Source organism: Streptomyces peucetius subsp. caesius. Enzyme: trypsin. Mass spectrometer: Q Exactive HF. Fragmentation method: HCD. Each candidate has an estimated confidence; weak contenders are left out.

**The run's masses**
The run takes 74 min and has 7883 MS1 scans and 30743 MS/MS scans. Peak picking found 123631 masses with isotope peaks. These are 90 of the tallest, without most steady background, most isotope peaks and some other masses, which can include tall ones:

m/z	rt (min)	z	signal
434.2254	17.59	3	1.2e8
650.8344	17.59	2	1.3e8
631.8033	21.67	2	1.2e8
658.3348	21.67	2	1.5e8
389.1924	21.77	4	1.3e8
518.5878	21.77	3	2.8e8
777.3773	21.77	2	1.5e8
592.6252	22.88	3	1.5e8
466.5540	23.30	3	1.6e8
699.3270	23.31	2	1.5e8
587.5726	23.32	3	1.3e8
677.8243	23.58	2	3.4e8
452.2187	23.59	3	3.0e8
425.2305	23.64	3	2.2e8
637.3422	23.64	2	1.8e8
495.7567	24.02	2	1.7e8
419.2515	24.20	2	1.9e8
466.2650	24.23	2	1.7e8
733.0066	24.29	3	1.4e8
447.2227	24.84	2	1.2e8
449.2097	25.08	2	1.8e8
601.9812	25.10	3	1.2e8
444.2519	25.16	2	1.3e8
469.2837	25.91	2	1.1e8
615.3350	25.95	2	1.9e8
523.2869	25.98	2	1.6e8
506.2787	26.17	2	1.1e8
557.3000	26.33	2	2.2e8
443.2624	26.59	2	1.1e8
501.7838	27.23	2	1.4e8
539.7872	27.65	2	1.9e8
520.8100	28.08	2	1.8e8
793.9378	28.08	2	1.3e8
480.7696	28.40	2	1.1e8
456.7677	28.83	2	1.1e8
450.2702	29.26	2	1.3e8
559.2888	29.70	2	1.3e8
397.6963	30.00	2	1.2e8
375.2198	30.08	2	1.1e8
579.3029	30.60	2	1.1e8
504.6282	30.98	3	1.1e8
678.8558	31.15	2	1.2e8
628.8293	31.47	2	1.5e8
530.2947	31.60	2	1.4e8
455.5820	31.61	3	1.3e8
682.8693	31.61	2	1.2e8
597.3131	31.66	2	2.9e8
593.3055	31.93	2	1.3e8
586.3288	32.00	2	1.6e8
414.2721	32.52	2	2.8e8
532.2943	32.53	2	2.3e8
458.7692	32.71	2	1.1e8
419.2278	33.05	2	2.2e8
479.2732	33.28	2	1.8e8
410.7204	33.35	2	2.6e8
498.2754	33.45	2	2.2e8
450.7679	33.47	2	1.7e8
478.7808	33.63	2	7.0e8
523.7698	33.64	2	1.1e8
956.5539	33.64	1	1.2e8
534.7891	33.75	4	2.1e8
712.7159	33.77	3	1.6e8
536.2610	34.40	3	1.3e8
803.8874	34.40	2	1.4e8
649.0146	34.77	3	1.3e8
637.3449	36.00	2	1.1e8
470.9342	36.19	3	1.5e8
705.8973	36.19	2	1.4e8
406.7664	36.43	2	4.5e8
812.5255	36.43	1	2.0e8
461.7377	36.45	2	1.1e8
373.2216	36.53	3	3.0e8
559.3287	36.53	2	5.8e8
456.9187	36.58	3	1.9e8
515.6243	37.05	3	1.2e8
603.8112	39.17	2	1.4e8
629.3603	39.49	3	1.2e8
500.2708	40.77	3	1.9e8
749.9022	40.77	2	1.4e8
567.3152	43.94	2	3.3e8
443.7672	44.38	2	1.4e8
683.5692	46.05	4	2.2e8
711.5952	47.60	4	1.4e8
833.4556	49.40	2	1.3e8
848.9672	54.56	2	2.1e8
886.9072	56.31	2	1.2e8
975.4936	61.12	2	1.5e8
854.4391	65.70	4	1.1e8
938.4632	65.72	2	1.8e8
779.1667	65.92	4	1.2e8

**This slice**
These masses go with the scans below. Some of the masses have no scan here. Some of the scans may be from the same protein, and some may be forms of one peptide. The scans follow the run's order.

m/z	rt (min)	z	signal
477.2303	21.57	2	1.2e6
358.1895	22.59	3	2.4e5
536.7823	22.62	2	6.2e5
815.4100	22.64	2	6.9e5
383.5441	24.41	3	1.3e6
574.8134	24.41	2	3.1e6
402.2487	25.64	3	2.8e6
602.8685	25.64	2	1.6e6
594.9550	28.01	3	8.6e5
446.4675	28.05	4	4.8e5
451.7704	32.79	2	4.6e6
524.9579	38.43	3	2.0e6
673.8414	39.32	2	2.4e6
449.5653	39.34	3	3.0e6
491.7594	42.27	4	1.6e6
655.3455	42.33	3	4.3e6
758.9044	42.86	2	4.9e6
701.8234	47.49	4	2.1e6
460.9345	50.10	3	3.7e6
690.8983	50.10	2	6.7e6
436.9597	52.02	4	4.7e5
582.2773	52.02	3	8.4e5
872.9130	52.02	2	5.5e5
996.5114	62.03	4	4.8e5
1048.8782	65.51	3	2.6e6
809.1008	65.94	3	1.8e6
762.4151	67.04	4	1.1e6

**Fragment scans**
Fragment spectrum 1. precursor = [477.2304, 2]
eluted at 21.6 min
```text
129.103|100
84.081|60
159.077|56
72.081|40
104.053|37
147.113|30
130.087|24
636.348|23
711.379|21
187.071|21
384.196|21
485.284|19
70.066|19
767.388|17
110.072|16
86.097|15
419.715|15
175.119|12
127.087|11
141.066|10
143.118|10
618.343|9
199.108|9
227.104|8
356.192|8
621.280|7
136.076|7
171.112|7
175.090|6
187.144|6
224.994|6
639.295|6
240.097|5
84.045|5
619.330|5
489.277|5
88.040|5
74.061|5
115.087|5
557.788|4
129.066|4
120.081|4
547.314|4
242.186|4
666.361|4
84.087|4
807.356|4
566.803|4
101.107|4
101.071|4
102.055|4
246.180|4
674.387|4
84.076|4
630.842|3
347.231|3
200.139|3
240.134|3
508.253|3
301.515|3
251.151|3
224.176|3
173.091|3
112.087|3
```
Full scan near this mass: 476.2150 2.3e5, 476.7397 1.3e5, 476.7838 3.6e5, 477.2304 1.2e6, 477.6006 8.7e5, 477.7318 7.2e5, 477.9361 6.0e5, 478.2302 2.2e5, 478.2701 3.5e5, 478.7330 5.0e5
Possible identities:
* DAMFRGEK, probability 0.99
Protein: Glucose-6-phosphate isomerase (pgi, A0ABY6IHD2)
Fragment ions:
* 147.113 = y1
* 489.277 = y4
* 636.348 = y5
* 767.388 = y6
* 384.196 = y6 2+
* 419.715 = y7 2+
* 187.071 = b2
* 621.280 = b5
* 129.103 = y1-H2O
* 130.087 = y1-NH3
* 618.343 = y5-H2O
* 88.040 = a1
* 159.077 = a2
* 84.045 = imm(E-H2O)
* 84.081 = imm(K-NH3)
* 101.107 = imm(K)
* 102.055 = imm(E)
* 104.053 = imm(M)
* 112.087 = imm(R-NH3)
* 120.081 = imm(F)

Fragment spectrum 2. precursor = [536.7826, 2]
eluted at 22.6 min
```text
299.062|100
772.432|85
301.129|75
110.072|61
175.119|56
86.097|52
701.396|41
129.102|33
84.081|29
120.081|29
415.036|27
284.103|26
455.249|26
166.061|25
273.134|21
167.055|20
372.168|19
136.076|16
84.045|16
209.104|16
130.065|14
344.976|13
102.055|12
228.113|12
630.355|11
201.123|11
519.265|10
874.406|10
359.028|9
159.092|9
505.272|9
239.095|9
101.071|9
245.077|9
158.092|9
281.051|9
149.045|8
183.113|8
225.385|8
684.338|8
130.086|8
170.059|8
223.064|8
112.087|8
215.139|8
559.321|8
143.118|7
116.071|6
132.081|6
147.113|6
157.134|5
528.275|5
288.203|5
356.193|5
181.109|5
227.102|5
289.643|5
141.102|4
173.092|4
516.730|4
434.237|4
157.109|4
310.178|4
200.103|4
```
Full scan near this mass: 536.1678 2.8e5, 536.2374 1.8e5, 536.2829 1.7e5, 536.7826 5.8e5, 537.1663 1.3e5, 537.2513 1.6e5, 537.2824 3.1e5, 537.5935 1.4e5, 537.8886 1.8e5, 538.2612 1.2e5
Possible identities:
* YHAAAAALER, probability 0.99
Fragment ions:
* 175.119 = y1
* 559.321 = y5
* 630.355 = y6
* 701.396 = y7
* 772.432 = y8
* 455.249 = y9 2+
* 301.129 = b2
* 372.168 = b3
* 157.109 = y1-H2O
* 158.092 = y1-NH3
* 273.134 = a2
* 181.109 = int HA-CO
* 209.104 = int HA
* 84.045 = imm(E-H2O)
* 86.097 = imm(L/I)
* 102.055 = imm(E)
* 110.072 = imm(H)
* 112.087 = imm(R-NH3)
* 136.076 = imm(Y)

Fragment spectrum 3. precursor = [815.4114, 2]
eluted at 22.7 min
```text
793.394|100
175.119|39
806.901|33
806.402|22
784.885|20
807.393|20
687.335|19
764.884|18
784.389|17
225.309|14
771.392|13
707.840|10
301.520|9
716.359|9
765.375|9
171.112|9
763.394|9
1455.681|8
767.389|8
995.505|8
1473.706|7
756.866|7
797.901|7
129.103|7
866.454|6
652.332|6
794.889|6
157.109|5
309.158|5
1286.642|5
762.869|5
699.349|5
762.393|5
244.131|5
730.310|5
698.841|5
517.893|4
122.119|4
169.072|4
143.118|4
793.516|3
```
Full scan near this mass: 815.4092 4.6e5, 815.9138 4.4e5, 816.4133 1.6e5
Possible identities: no confident match

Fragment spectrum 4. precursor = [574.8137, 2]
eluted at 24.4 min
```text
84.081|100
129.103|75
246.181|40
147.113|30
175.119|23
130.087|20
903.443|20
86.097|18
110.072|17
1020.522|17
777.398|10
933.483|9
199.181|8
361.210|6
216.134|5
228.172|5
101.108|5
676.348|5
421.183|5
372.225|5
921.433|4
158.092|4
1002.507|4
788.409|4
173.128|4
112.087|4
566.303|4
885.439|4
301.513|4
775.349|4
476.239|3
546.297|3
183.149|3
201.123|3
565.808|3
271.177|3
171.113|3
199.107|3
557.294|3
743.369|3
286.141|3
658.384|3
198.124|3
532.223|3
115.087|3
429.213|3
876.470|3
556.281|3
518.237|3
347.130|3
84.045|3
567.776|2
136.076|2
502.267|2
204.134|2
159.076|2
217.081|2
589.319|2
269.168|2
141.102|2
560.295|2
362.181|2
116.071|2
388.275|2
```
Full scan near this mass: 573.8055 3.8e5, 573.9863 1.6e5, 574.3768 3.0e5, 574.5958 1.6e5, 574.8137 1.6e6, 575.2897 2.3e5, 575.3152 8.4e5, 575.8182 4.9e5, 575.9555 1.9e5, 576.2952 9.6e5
Possible identities:
* KSGVTSLDDVK, probability 0.99
Fragment ions:
* 147.113 = y1
* 246.181 = y2
* 361.210 = y3
* 476.239 = y4
* 589.319 = y5
* 676.348 = y6
* 777.398 = y7
* 876.470 = y8
* 933.483 = y9
* 1020.522 = y10
* 216.134 = b2
* 372.225 = b4
* 560.295 = b6
* 788.409 = b8
* 903.443 = b9
* 1002.507 = b10
* 129.103 = y1-H2O
* 130.087 = y1-NH3
* 228.172 = y2-H2O
* 198.124 = b2-H2O
* 199.107 = b2-NH3
* 885.439 = b9-H2O
* 101.108 = a1
* 565.808 = precursor-H2O 2+
* 566.303 = precursor-NH3 2+
* 173.128 = int VT-CO
* 201.123 = int VT
* 84.081 = imm(K-NH3)
* 86.097 = imm(L/I)

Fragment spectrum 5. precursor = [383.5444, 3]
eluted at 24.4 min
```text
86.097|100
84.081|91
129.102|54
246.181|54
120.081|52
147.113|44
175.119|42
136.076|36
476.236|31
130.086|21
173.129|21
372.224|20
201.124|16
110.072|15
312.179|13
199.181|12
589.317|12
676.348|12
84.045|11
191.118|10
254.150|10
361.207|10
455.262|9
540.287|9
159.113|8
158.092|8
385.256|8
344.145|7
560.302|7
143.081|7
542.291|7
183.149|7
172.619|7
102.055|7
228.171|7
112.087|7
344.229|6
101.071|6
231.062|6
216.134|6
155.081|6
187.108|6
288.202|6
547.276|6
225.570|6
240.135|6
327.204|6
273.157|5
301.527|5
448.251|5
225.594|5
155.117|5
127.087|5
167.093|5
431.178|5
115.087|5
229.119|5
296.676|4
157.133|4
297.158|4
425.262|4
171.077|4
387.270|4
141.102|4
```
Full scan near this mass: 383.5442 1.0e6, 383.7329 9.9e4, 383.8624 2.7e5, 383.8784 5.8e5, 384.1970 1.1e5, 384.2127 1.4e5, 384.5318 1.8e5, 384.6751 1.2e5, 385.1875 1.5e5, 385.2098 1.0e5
Same neutral mass as scan 4, in a different charge state and at about the same time. The peaks in common include scan 4's b4, b6, y1, y2, y3, y4, y5 and y6.
Possible identities:
* KSGVTSLDDVK, probability 0.99
Fragment ions:
* 147.113 = y1
* 246.181 = y2
* 361.207 = y3
* 476.236 = y4
* 589.317 = y5
* 676.348 = y6
* 216.134 = b2
* 273.157 = b3
* 372.224 = b4
* 560.302 = b6
* 129.102 = y1-H2O
* 130.086 = y1-NH3
* 228.171 = y2-H2O
* 455.262 = b5-H2O
* 542.291 = b6-H2O
* 344.229 = a4
* 344.145 = int LDD
* 431.178 = int SLDD
* 84.081 = imm(K-NH3)
* 86.097 = imm(L/I)

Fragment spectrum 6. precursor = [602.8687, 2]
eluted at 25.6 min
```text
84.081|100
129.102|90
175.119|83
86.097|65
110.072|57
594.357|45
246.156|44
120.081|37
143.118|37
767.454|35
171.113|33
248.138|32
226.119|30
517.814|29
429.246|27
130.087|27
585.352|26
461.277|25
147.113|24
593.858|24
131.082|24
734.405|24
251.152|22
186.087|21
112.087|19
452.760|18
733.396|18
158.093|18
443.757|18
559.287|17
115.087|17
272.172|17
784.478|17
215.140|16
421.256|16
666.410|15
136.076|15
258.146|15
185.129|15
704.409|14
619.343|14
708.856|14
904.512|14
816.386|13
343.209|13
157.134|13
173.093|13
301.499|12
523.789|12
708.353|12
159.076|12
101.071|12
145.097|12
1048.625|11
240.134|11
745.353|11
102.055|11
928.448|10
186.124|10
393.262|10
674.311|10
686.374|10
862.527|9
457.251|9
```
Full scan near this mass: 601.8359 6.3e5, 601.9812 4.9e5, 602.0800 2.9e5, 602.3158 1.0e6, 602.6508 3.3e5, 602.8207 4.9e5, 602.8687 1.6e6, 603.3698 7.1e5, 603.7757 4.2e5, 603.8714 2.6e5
Possible identities:
* AVLHTALRAPR, probability 0.99
Protein: Glucose-6-phosphate isomerase (pgi, A0ABY6IHD2)
Fragment ions:
* 175.119 = y1
* 272.172 = y2
* 343.209 = y3
* 784.478 = y7
* 461.277 = y8 2+
* 517.814 = y9 2+
* 171.113 = b2
* 421.256 = b4
* 862.527 = b8
* 158.093 = y1-NH3
* 666.410 = y6-NH3
* 767.454 = y7-NH3
* 904.512 = y8-NH3
* 452.760 = y8-NH3 2+
* 143.118 = a2
* 393.262 = a4
* 593.858 = precursor-H2O 2+
* 594.357 = precursor-NH3 2+
* 86.097 = imm(L/I)
* 110.072 = imm(H)
* 112.087 = imm(R-NH3)

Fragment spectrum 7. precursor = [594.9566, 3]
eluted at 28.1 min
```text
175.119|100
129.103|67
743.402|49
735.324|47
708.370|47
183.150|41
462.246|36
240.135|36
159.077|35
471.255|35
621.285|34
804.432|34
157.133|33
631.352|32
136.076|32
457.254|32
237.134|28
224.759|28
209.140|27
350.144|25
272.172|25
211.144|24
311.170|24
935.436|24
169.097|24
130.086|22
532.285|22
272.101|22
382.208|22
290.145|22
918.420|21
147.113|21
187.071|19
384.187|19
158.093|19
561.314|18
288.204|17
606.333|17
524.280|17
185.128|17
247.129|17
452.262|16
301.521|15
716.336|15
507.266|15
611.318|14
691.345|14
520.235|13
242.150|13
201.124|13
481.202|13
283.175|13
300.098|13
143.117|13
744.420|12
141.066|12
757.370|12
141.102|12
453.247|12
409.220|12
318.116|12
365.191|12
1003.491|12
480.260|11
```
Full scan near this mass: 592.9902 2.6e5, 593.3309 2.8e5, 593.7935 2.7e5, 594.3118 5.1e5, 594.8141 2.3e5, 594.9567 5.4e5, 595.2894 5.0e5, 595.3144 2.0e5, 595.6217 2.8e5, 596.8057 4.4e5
Possible identities:
* DAMFRGEKINTTEDR, probability 0.90
Protein: Glucose-6-phosphate isomerase (pgi, A0ABY6IHD2)
Fragment ions:
* 175.119 = y1
* 290.145 = y2
* 520.235 = y4
* 735.324 = y6
* 187.071 = b2
* 318.116 = b3
* 621.285 = b5
* 935.436 = b8
* 158.093 = y1-NH3
* 300.098 = b3-H2O
* 918.420 = b8-NH3
* 159.077 = a2

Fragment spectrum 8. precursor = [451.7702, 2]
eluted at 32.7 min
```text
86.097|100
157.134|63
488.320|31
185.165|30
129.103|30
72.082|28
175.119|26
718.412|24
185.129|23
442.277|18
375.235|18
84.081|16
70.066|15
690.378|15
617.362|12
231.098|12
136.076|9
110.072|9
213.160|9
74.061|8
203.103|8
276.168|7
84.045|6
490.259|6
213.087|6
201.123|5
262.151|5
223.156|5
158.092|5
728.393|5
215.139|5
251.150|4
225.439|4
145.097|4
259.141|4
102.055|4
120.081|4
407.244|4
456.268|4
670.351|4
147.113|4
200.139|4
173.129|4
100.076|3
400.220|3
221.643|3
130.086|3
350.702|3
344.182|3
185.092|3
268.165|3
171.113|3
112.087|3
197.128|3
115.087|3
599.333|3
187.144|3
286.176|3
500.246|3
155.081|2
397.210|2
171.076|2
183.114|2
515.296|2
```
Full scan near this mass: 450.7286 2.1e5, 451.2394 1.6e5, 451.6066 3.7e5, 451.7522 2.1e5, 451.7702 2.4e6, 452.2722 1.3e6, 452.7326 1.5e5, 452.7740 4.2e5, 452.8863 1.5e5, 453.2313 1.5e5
Possible identities:
* ALTEIVTR, probability 0.99
Protein: Diaminopimelate decarboxylase (lysA, A0ABY6IBM5)
Fragment ions:
* 175.119 = y1
* 276.168 = y2
* 375.235 = y3
* 488.320 = y4
* 617.362 = y5
* 718.412 = y6
* 185.129 = b2
* 286.176 = b3
* 158.092 = y1-NH3
* 259.141 = y2-NH3
* 350.702 = y6-H2O 2+
* 407.244 = y7-H2O 2+
* 268.165 = b3-H2O
* 397.210 = b4-H2O
* 157.134 = a2
* 173.129 = int VT-CO
* 183.114 = int VT-H2O
* 185.165 = int IV-CO
* 187.144 = int LT-CO
* 197.128 = int LT-H2O
* 201.123 = int VT
* 203.103 = int TE-CO
* 213.087 = int TE-H2O
* 213.160 = int IV
* 215.139 = int LT
* 231.098 = int TE
* 344.182 = int LTE
* 72.082 = imm(V)
* 74.061 = imm(T)
* 84.045 = imm(E-H2O)
* 86.097 = imm(L/I)
* 102.055 = imm(E)
* 112.087 = imm(R-NH3)

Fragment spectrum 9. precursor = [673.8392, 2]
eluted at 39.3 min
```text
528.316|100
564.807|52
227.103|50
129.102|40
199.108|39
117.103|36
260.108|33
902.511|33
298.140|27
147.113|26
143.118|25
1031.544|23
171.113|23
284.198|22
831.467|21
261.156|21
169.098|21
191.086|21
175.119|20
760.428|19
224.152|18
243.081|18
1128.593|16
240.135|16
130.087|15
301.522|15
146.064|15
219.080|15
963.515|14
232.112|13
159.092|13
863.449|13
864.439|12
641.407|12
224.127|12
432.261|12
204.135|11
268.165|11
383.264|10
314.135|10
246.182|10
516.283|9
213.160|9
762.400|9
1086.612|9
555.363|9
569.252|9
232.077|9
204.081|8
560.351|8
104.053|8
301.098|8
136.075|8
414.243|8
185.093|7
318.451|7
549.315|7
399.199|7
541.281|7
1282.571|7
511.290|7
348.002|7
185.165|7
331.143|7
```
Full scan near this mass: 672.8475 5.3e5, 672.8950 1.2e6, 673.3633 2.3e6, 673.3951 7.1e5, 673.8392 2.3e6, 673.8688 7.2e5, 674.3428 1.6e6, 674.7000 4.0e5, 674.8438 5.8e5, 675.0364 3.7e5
Possible identities:
* MSPEAAAEKWVK, probability 0.90
Fragment ions:
* 147.113 = y1
* 246.182 = y2
* 432.261 = y3
* 560.351 = y4
* 760.428 = y6
* 831.467 = y7
* 902.511 = y8
* 1031.544 = y9
* 516.283 = y9 2+
* 1128.593 = y10
* 564.807 = y10 2+
* 219.080 = b2
* 129.102 = y1-H2O
* 130.087 = y1-NH3
* 191.086 = a2
* 298.140 = int PEA
* 314.135 = int SPE
* 104.053 = imm(M)
* 159.092 = imm(W)

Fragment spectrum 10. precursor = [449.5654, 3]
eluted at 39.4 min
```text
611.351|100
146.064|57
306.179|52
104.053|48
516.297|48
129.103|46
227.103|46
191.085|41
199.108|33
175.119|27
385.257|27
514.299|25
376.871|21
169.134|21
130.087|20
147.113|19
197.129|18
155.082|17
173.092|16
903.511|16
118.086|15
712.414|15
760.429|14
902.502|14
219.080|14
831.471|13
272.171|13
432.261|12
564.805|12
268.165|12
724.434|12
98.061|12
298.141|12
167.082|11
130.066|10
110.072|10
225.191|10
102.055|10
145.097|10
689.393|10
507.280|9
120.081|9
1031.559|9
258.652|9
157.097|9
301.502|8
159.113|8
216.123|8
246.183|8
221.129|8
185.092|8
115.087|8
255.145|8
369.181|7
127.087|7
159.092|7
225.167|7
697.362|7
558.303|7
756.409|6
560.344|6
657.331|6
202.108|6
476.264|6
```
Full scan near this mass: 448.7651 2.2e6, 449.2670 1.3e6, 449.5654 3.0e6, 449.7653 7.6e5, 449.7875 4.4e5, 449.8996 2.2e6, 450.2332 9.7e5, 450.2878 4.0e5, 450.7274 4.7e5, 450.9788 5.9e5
The same neutral mass as scan 9, at another charge and at about the same time. The peaks in common include that scan's y1, y2, y3, y6, y7, y8, y9 and y10 2+.
Possible identities:
* MSPEAAAEKWVK, probability 0.99
Fragment ions:
* 147.113 = y1
* 246.183 = y2
* 432.261 = y3
* 689.393 = y5
* 760.429 = y6
* 831.471 = y7
* 902.502 = y8
* 1031.559 = y9
* 564.805 = y10 2+
* 376.871 = y10 3+
* 219.080 = b2
* 129.103 = y1-H2O
* 130.087 = y1-NH3
* 272.171 = y4-NH3 2+
* 507.280 = y9-H2O 2+
* 191.085 = a2
* 298.141 = int PEA
* 102.055 = imm(E)
* 104.053 = imm(M)
* 159.092 = imm(W)
* 903.511 = y8 M+1

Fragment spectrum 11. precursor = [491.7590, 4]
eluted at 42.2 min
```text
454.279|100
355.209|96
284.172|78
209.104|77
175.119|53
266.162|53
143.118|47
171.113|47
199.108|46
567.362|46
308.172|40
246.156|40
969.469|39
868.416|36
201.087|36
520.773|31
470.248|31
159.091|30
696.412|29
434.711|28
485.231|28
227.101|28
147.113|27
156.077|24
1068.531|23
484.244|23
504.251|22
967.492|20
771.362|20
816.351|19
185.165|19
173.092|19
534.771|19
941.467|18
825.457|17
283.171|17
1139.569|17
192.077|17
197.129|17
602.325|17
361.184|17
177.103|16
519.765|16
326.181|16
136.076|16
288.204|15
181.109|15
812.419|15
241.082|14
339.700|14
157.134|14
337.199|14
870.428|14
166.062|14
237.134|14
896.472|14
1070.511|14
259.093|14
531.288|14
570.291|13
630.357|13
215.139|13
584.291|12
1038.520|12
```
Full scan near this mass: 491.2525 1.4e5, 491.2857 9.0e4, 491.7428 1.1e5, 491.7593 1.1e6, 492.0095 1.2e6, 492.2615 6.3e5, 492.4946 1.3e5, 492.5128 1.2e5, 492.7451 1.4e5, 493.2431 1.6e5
Possible identities:
* TPEEVRAEGVAEELVAHK, probability 0.99
Protein: Glucose-6-phosphate isomerase (pgi, A0ABY6IHD2)
Fragment ions:
* 147.113 = y1
* 284.172 = y2
* 355.209 = y3
* 454.279 = y4
* 567.362 = y5
* 696.412 = y6
* 825.457 = y7
* 896.472 = y8
* 199.108 = b2
* 969.469 = b9
* 485.231 = b9 2+
* 1068.531 = b10
* 534.771 = b10 2+
* 1139.569 = b11
* 570.291 = b11 2+
* 266.162 = y2-H2O
* 337.199 = y3-H2O
* 339.700 = y6-H2O 2+
* 171.113 = a2
* 941.467 = a9
* 308.172 = int VAH

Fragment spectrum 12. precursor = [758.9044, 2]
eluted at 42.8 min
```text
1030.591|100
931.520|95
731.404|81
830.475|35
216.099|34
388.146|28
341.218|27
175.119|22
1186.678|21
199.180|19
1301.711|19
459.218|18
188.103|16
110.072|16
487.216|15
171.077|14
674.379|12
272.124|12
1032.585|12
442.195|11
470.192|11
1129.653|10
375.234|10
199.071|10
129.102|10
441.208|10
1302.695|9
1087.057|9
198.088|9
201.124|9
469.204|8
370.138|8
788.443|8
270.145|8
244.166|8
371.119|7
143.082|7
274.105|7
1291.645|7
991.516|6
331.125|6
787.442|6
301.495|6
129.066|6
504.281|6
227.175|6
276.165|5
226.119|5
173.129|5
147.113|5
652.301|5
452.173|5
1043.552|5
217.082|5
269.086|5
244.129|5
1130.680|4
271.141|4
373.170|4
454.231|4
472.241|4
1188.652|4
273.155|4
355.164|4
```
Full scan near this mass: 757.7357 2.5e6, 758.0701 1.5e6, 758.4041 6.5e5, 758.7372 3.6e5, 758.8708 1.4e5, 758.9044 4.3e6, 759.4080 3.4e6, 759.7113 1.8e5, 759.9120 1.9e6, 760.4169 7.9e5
Possible identities:
* NTDGVVTVGGLEVTR, probability 0.70
* NTDGVVTVGGIEVTR, probability 0.25
Leucine and isoleucine cannot be told apart here.
Protein: Diaminopimelate decarboxylase (lysA, A0ABY6IBM5)
Fragment ions (top candidate):
* 175.119 = y1
* 276.165 = y2
* 375.234 = y3
* 504.281 = y4
* 674.379 = y6
* 731.404 = y7
* 830.475 = y8
* 931.520 = y9
* 1030.591 = y10
* 1129.653 = y11
* 1186.678 = y12
* 1301.711 = y13
* 216.099 = b2
* 331.125 = b3
* 388.146 = b4
* 487.216 = b5
* 198.088 = b2-H2O
* 199.071 = b2-NH3
* 370.138 = b4-H2O
* 371.119 = b4-NH3
* 469.204 = b5-H2O
* 470.192 = b5-NH3
* 188.103 = a2
* 459.218 = a5
* 173.129 = int VT-CO
* 201.124 = int VT
* 217.082 = int TD
* 272.124 = int DGV
* 274.105 = int TDG
* 373.170 = int TDGV

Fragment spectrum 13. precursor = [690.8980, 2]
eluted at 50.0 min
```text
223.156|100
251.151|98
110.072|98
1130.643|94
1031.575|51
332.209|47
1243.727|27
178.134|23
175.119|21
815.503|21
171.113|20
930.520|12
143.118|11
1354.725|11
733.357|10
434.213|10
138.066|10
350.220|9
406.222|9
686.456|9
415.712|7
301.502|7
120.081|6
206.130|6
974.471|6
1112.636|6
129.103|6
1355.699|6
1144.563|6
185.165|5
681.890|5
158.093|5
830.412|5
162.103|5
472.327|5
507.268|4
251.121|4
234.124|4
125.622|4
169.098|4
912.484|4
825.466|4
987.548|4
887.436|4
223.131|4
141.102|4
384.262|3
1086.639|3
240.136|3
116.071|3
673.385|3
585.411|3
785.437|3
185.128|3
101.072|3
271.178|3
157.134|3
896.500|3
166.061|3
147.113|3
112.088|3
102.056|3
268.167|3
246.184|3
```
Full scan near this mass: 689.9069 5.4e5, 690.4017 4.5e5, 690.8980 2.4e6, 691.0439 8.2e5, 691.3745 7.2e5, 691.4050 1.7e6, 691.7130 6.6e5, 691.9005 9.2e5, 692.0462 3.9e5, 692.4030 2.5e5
Possible identities:
* HLVTDETLALLR, probability 0.99
Protein: Glucose-6-phosphate isomerase (pgi, A0ABY6IHD2)
Fragment ions:
* 175.119 = y1
* 472.327 = y4
* 585.411 = y5
* 686.456 = y6
* 815.503 = y7
* 930.520 = y8
* 1031.575 = y9
* 1130.643 = y10
* 1243.727 = y11
* 251.151 = b2
* 350.220 = b3
* 158.093 = y1-NH3
* 271.178 = y2-NH3
* 384.262 = y3-NH3
* 1112.636 = y10-H2O
* 332.209 = b3-H2O
* 223.156 = a2
* 681.890 = precursor-H2O 2+
* 157.134 = int LA-CO
* 185.128 = int LA
* 102.056 = imm(E)
* 110.072 = imm(H)
* 112.088 = imm(R-NH3)

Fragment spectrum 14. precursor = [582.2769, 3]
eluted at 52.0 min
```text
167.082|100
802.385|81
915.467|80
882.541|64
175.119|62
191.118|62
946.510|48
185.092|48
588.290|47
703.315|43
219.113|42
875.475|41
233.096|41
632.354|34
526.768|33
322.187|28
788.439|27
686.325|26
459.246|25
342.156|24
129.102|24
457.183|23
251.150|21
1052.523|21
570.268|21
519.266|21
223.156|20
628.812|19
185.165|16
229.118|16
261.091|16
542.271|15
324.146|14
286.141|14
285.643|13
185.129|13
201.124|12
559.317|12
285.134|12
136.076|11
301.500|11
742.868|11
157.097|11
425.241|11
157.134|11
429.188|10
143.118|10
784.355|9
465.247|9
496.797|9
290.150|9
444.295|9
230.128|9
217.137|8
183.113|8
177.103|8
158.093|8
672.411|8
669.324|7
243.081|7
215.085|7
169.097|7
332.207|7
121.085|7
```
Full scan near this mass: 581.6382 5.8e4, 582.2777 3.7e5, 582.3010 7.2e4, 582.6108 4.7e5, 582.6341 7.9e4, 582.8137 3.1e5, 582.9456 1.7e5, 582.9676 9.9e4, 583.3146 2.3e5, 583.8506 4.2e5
Possible identities:
* EMLDGFHLVDEHFR, probability 0.99
Protein: Glucose-6-phosphate isomerase (pgi, A0ABY6IHD2)
Fragment ions:
* 175.119 = y1
* 322.187 = y2
* 459.246 = y3
* 230.128 = y3 2+
* 588.290 = y4
* 703.315 = y5
* 802.385 = y6
* 915.467 = y7
* 1052.523 = y8
* 526.768 = y8 2+
* 628.812 = y10 2+
* 686.325 = y11 2+
* 742.868 = y12 2+
* 261.091 = b2
* 158.093 = y1-NH3
* 285.643 = y4-H2O 2+
* 243.081 = b2-H2O
* 233.096 = a2
* 286.141 = int LDG
* 342.156 = int GFH
* 457.183 = int DGFH
* 465.247 = int HLVD
Likely interfering peptide: AFASGVLASWR [z=2] - b2 219.113, b3 290.150, y4 519.266, y5 632.354, y7 788.439, y8 875.475, y9 946.510

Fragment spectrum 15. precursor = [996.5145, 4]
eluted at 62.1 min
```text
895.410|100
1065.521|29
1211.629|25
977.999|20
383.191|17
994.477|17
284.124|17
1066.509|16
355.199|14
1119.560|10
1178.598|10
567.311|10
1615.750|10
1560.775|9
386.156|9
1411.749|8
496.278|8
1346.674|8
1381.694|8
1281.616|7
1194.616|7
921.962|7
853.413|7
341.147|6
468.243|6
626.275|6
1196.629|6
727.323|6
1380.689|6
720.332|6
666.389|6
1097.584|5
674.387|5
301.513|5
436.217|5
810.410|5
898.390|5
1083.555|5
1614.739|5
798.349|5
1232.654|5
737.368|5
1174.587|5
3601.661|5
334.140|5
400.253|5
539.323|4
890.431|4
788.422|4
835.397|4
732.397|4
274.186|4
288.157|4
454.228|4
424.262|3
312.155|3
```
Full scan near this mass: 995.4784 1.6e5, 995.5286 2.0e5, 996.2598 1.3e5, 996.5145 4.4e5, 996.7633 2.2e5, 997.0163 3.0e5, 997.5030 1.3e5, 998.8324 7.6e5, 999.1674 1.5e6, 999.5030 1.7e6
Possible identities:
* VVGKHC[+57.0215]ESGDIVVKDAFLPADLAPGDLIAVPATGAYC[+57.0215]R as its M+1 isotope, probability 0.90
Protein: Diaminopimelate decarboxylase (lysA, A0ABY6IBM5)
Fragment ions:
* 626.275 = y5
* 727.323 = y6
* 798.349 = y7
* 895.410 = y8
* 994.477 = y9
* 1065.521 = y10
* 1178.598 = y11
* 1560.775 = y15
* 1281.616 = b12
* 1380.689 = b13
* 977.999 = b18 2+
* 1119.560 = b21 2+
* 1211.629 = b23 2+
* 921.962 = y18-NH3 2+
* 284.124 = int PAD
* 334.140 = int DAF
* 341.147 = int APGD
* 383.191 = int PGDL
* 468.243 = int PADLA
* 496.278 = int PGDLI
* 567.311 = int PGDLIA
* 1381.694 = b13 M+1

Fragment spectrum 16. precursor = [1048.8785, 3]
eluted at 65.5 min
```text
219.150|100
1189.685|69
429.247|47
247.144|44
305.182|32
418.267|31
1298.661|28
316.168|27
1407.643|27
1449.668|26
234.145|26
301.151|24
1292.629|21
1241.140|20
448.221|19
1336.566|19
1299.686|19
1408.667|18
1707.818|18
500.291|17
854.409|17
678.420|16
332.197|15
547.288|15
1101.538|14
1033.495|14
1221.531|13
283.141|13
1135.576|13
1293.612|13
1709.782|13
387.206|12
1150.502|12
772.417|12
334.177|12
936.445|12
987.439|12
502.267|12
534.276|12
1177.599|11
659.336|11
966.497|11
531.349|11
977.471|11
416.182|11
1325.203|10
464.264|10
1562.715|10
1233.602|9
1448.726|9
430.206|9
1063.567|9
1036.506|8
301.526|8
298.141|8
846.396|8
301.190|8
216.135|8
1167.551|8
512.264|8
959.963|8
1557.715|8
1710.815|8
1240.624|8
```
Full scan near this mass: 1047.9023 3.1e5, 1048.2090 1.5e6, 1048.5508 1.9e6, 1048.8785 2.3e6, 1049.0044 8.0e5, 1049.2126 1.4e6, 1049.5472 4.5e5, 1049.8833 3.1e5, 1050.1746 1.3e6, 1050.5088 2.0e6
Possible identities:
* FVSNVDGADLHEAVRDLDPAETLFIIASK as its M+2 isotope, probability 0.90
Protein: Glucose-6-phosphate isomerase (pgi, A0ABY6IHD2)
Fragment ions:
* 234.145 = y2
* 305.182 = y3
* 418.267 = y4
* 531.349 = y5
* 678.420 = y6
* 1189.685 = y11
* 1298.661 = y24 2+
* 247.144 = b2
* 334.177 = b3
* 448.221 = b4
* 547.288 = b5
* 977.471 = b18 2+
* 216.135 = y2-H2O
* 316.168 = b3-H2O
* 430.206 = b4-H2O
* 1707.818 = b16-H2O
* 854.409 = b16-H2O 2+
* 1167.551 = b22-H2O 2+
* 219.150 = a2
* 283.141 = int VSN-H2O
* 298.141 = int PAE
* 301.151 = int VSN
* 659.336 = int PAETLF

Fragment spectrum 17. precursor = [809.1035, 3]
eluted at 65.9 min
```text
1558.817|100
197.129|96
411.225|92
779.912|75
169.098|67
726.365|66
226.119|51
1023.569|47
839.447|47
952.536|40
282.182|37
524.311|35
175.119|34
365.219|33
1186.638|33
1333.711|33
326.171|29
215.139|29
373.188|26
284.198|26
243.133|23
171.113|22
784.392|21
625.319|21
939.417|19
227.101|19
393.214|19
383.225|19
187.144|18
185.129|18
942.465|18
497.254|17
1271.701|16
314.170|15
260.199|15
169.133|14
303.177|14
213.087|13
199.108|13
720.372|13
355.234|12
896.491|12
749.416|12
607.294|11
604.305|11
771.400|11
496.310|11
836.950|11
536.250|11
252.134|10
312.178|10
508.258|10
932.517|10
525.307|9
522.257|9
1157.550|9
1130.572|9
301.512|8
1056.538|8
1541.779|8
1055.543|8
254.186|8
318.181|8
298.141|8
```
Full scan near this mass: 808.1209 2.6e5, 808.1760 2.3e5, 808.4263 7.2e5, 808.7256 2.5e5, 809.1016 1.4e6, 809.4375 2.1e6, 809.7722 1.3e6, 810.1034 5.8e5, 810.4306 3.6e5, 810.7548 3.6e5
Possible identities:
* LTEPAIEIPQFYALLTQNAHR, probability 0.99
Protein: Enhanced serine sensitivity protein SseB C-terminal domain-containing protein (OGH68_25840, A0ABY6IC15)
Fragment ions:
* 175.119 = y1
* 312.178 = y2
* 497.254 = y4
* 625.319 = y5
* 726.365 = y6
* 839.447 = y7
* 952.536 = y8
* 1023.569 = y9
* 1186.638 = y10
* 1333.711 = y11
* 1558.817 = y13
* 779.912 = y13 2+
* 215.139 = b2
* 411.225 = y7-H2O 2+
* 1541.779 = y13-NH3
* 771.400 = y13-NH3 2+
* 197.129 = b2-H2O
* 326.171 = b3-H2O
* 187.144 = a2
* 169.098 = int PA
* 185.129 = int AI
* 199.108 = int EP-CO
* 226.119 = int PQ
* 227.101 = int EP
* 243.133 = int IE
* 282.182 = int PAI
* 298.141 = int EPA
* 314.170 = int AIE
* 373.188 = int PQF
* 524.311 = int PAIEI
* 536.250 = int PQFY
* 720.372 = int PQFYAL

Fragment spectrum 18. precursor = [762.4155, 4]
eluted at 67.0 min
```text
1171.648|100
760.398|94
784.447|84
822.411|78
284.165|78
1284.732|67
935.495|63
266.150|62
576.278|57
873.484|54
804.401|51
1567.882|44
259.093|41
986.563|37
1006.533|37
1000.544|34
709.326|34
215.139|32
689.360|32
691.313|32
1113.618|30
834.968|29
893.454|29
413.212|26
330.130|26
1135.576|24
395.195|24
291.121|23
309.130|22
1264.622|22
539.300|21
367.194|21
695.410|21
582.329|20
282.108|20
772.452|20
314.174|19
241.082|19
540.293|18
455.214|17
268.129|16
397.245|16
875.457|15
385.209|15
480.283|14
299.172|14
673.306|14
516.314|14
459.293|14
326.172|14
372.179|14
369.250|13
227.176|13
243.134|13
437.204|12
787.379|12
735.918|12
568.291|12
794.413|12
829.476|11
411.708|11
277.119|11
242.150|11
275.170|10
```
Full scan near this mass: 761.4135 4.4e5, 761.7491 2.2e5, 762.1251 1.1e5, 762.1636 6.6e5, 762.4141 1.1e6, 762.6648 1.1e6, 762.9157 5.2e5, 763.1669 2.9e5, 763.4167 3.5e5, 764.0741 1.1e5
Possible identities:
* GNHPTTTILAEELTPSVLGQLIALYEHK as its M+1 isotope, probability 0.99
Protein: Glucose-6-phosphate isomerase (pgi, A0ABY6IHD2)
Fragment ions:
* 413.212 = y3
* 576.278 = y4
* 689.360 = y5
* 760.398 = y6
* 873.484 = y7
* 986.563 = y8
* 1171.648 = y10
* 1284.732 = y11
* 735.918 = y13 2+
* 1567.882 = y14
* 784.447 = y14 2+
* 834.968 = y15 2+
* 309.130 = b3
* 709.326 = b7
* 822.411 = b8
* 411.708 = b8 2+
* 935.495 = b9
* 1006.533 = b10
* 1135.576 = b11
* 568.291 = b11 2+
* 1264.622 = b12
* 291.121 = b3-H2O
* 691.313 = b7-H2O
* 804.401 = b8-H2O
* 794.413 = a8
* 215.139 = int TI
* 227.176 = int IL
* 241.082 = int EE-H2O
* 242.150 = int QL
* 243.134 = int EL
* 259.093 = int EE
* 299.172 = int LGQ
* 314.174 = int LAE
* 330.130 = int AEE
* 372.179 = int EEL
* 385.209 = int TPSV
* 397.245 = int PSVL
* 582.329 = int PSVLGQ

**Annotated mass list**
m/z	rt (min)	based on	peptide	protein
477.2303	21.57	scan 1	DAMFRGEK	pgi
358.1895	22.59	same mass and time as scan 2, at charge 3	YHAAAAALER	-
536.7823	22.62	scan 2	YHAAAAALER	-
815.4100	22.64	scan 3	unassigned	-
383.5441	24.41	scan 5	KSGVTSLDDVK	-
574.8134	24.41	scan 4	KSGVTSLDDVK	-
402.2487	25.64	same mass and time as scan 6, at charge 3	AVLHTALRAPR	pgi
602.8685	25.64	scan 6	AVLHTALRAPR	pgi
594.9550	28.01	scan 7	DAMFRGEKINTTEDR	pgi
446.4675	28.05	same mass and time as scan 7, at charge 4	DAMFRGEKINTTEDR	pgi
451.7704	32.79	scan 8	ALTEIVTR	lysA
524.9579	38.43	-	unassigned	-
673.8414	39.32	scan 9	MSPEAAAEKWVK	-
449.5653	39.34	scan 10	MSPEAAAEKWVK	-
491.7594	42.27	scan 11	TPEEVRAEGVAEELVAHK	pgi
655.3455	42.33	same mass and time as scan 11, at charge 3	TPEEVRAEGVAEELVAHK	pgi
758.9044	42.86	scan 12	NTDGVVTVGGLEVTR (I or L uncertain)	lysA
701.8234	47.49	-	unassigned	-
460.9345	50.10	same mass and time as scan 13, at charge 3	HLVTDETLALLR	pgi
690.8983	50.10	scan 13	HLVTDETLALLR	pgi
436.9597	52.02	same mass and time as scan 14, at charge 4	EMLDGFHLVDEHFR	pgi
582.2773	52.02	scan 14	EMLDGFHLVDEHFR	pgi
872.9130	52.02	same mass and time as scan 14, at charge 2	EMLDGFHLVDEHFR	pgi
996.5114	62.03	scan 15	VVGKHC[+57.0215]ESGDIVVKDAFLPADLAPGDLIAVPATGAYC[+57.0215]R as its M+1 isotope	lysA
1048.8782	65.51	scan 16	FVSNVDGADLHEAVRDLDPAETLFIIASK as its M+2 isotope	pgi
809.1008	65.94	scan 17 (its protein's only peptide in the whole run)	LTEPAIEIPQFYALLTQNAHR	Enhanced serine sensitivity protein SseB C-terminal domain-containing protein (A0ABY6IC15) (rests on one peptide)
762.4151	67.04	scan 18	GNHPTTTILAEELTPSVLGQLIALYEHK as its M+1 isotope	pgi

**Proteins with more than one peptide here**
- Scans 1, 6, 7, 11, 13, 14, 16 and 18: 8 peptides of Glucose-6-phosphate isomerase (pgi, A0ABY6IHD2). These scans cover residues 57-68, 81-106, 182-210, 295-308, 443-460 and 464-491 of its 549 residues.
- Scans 8, 12 and 15: 3 peptides of Diaminopimelate decarboxylase (lysA, A0ABY6IBM5). These scans cover residues 43-57, 298-305 and 386-423 of its 463 residues.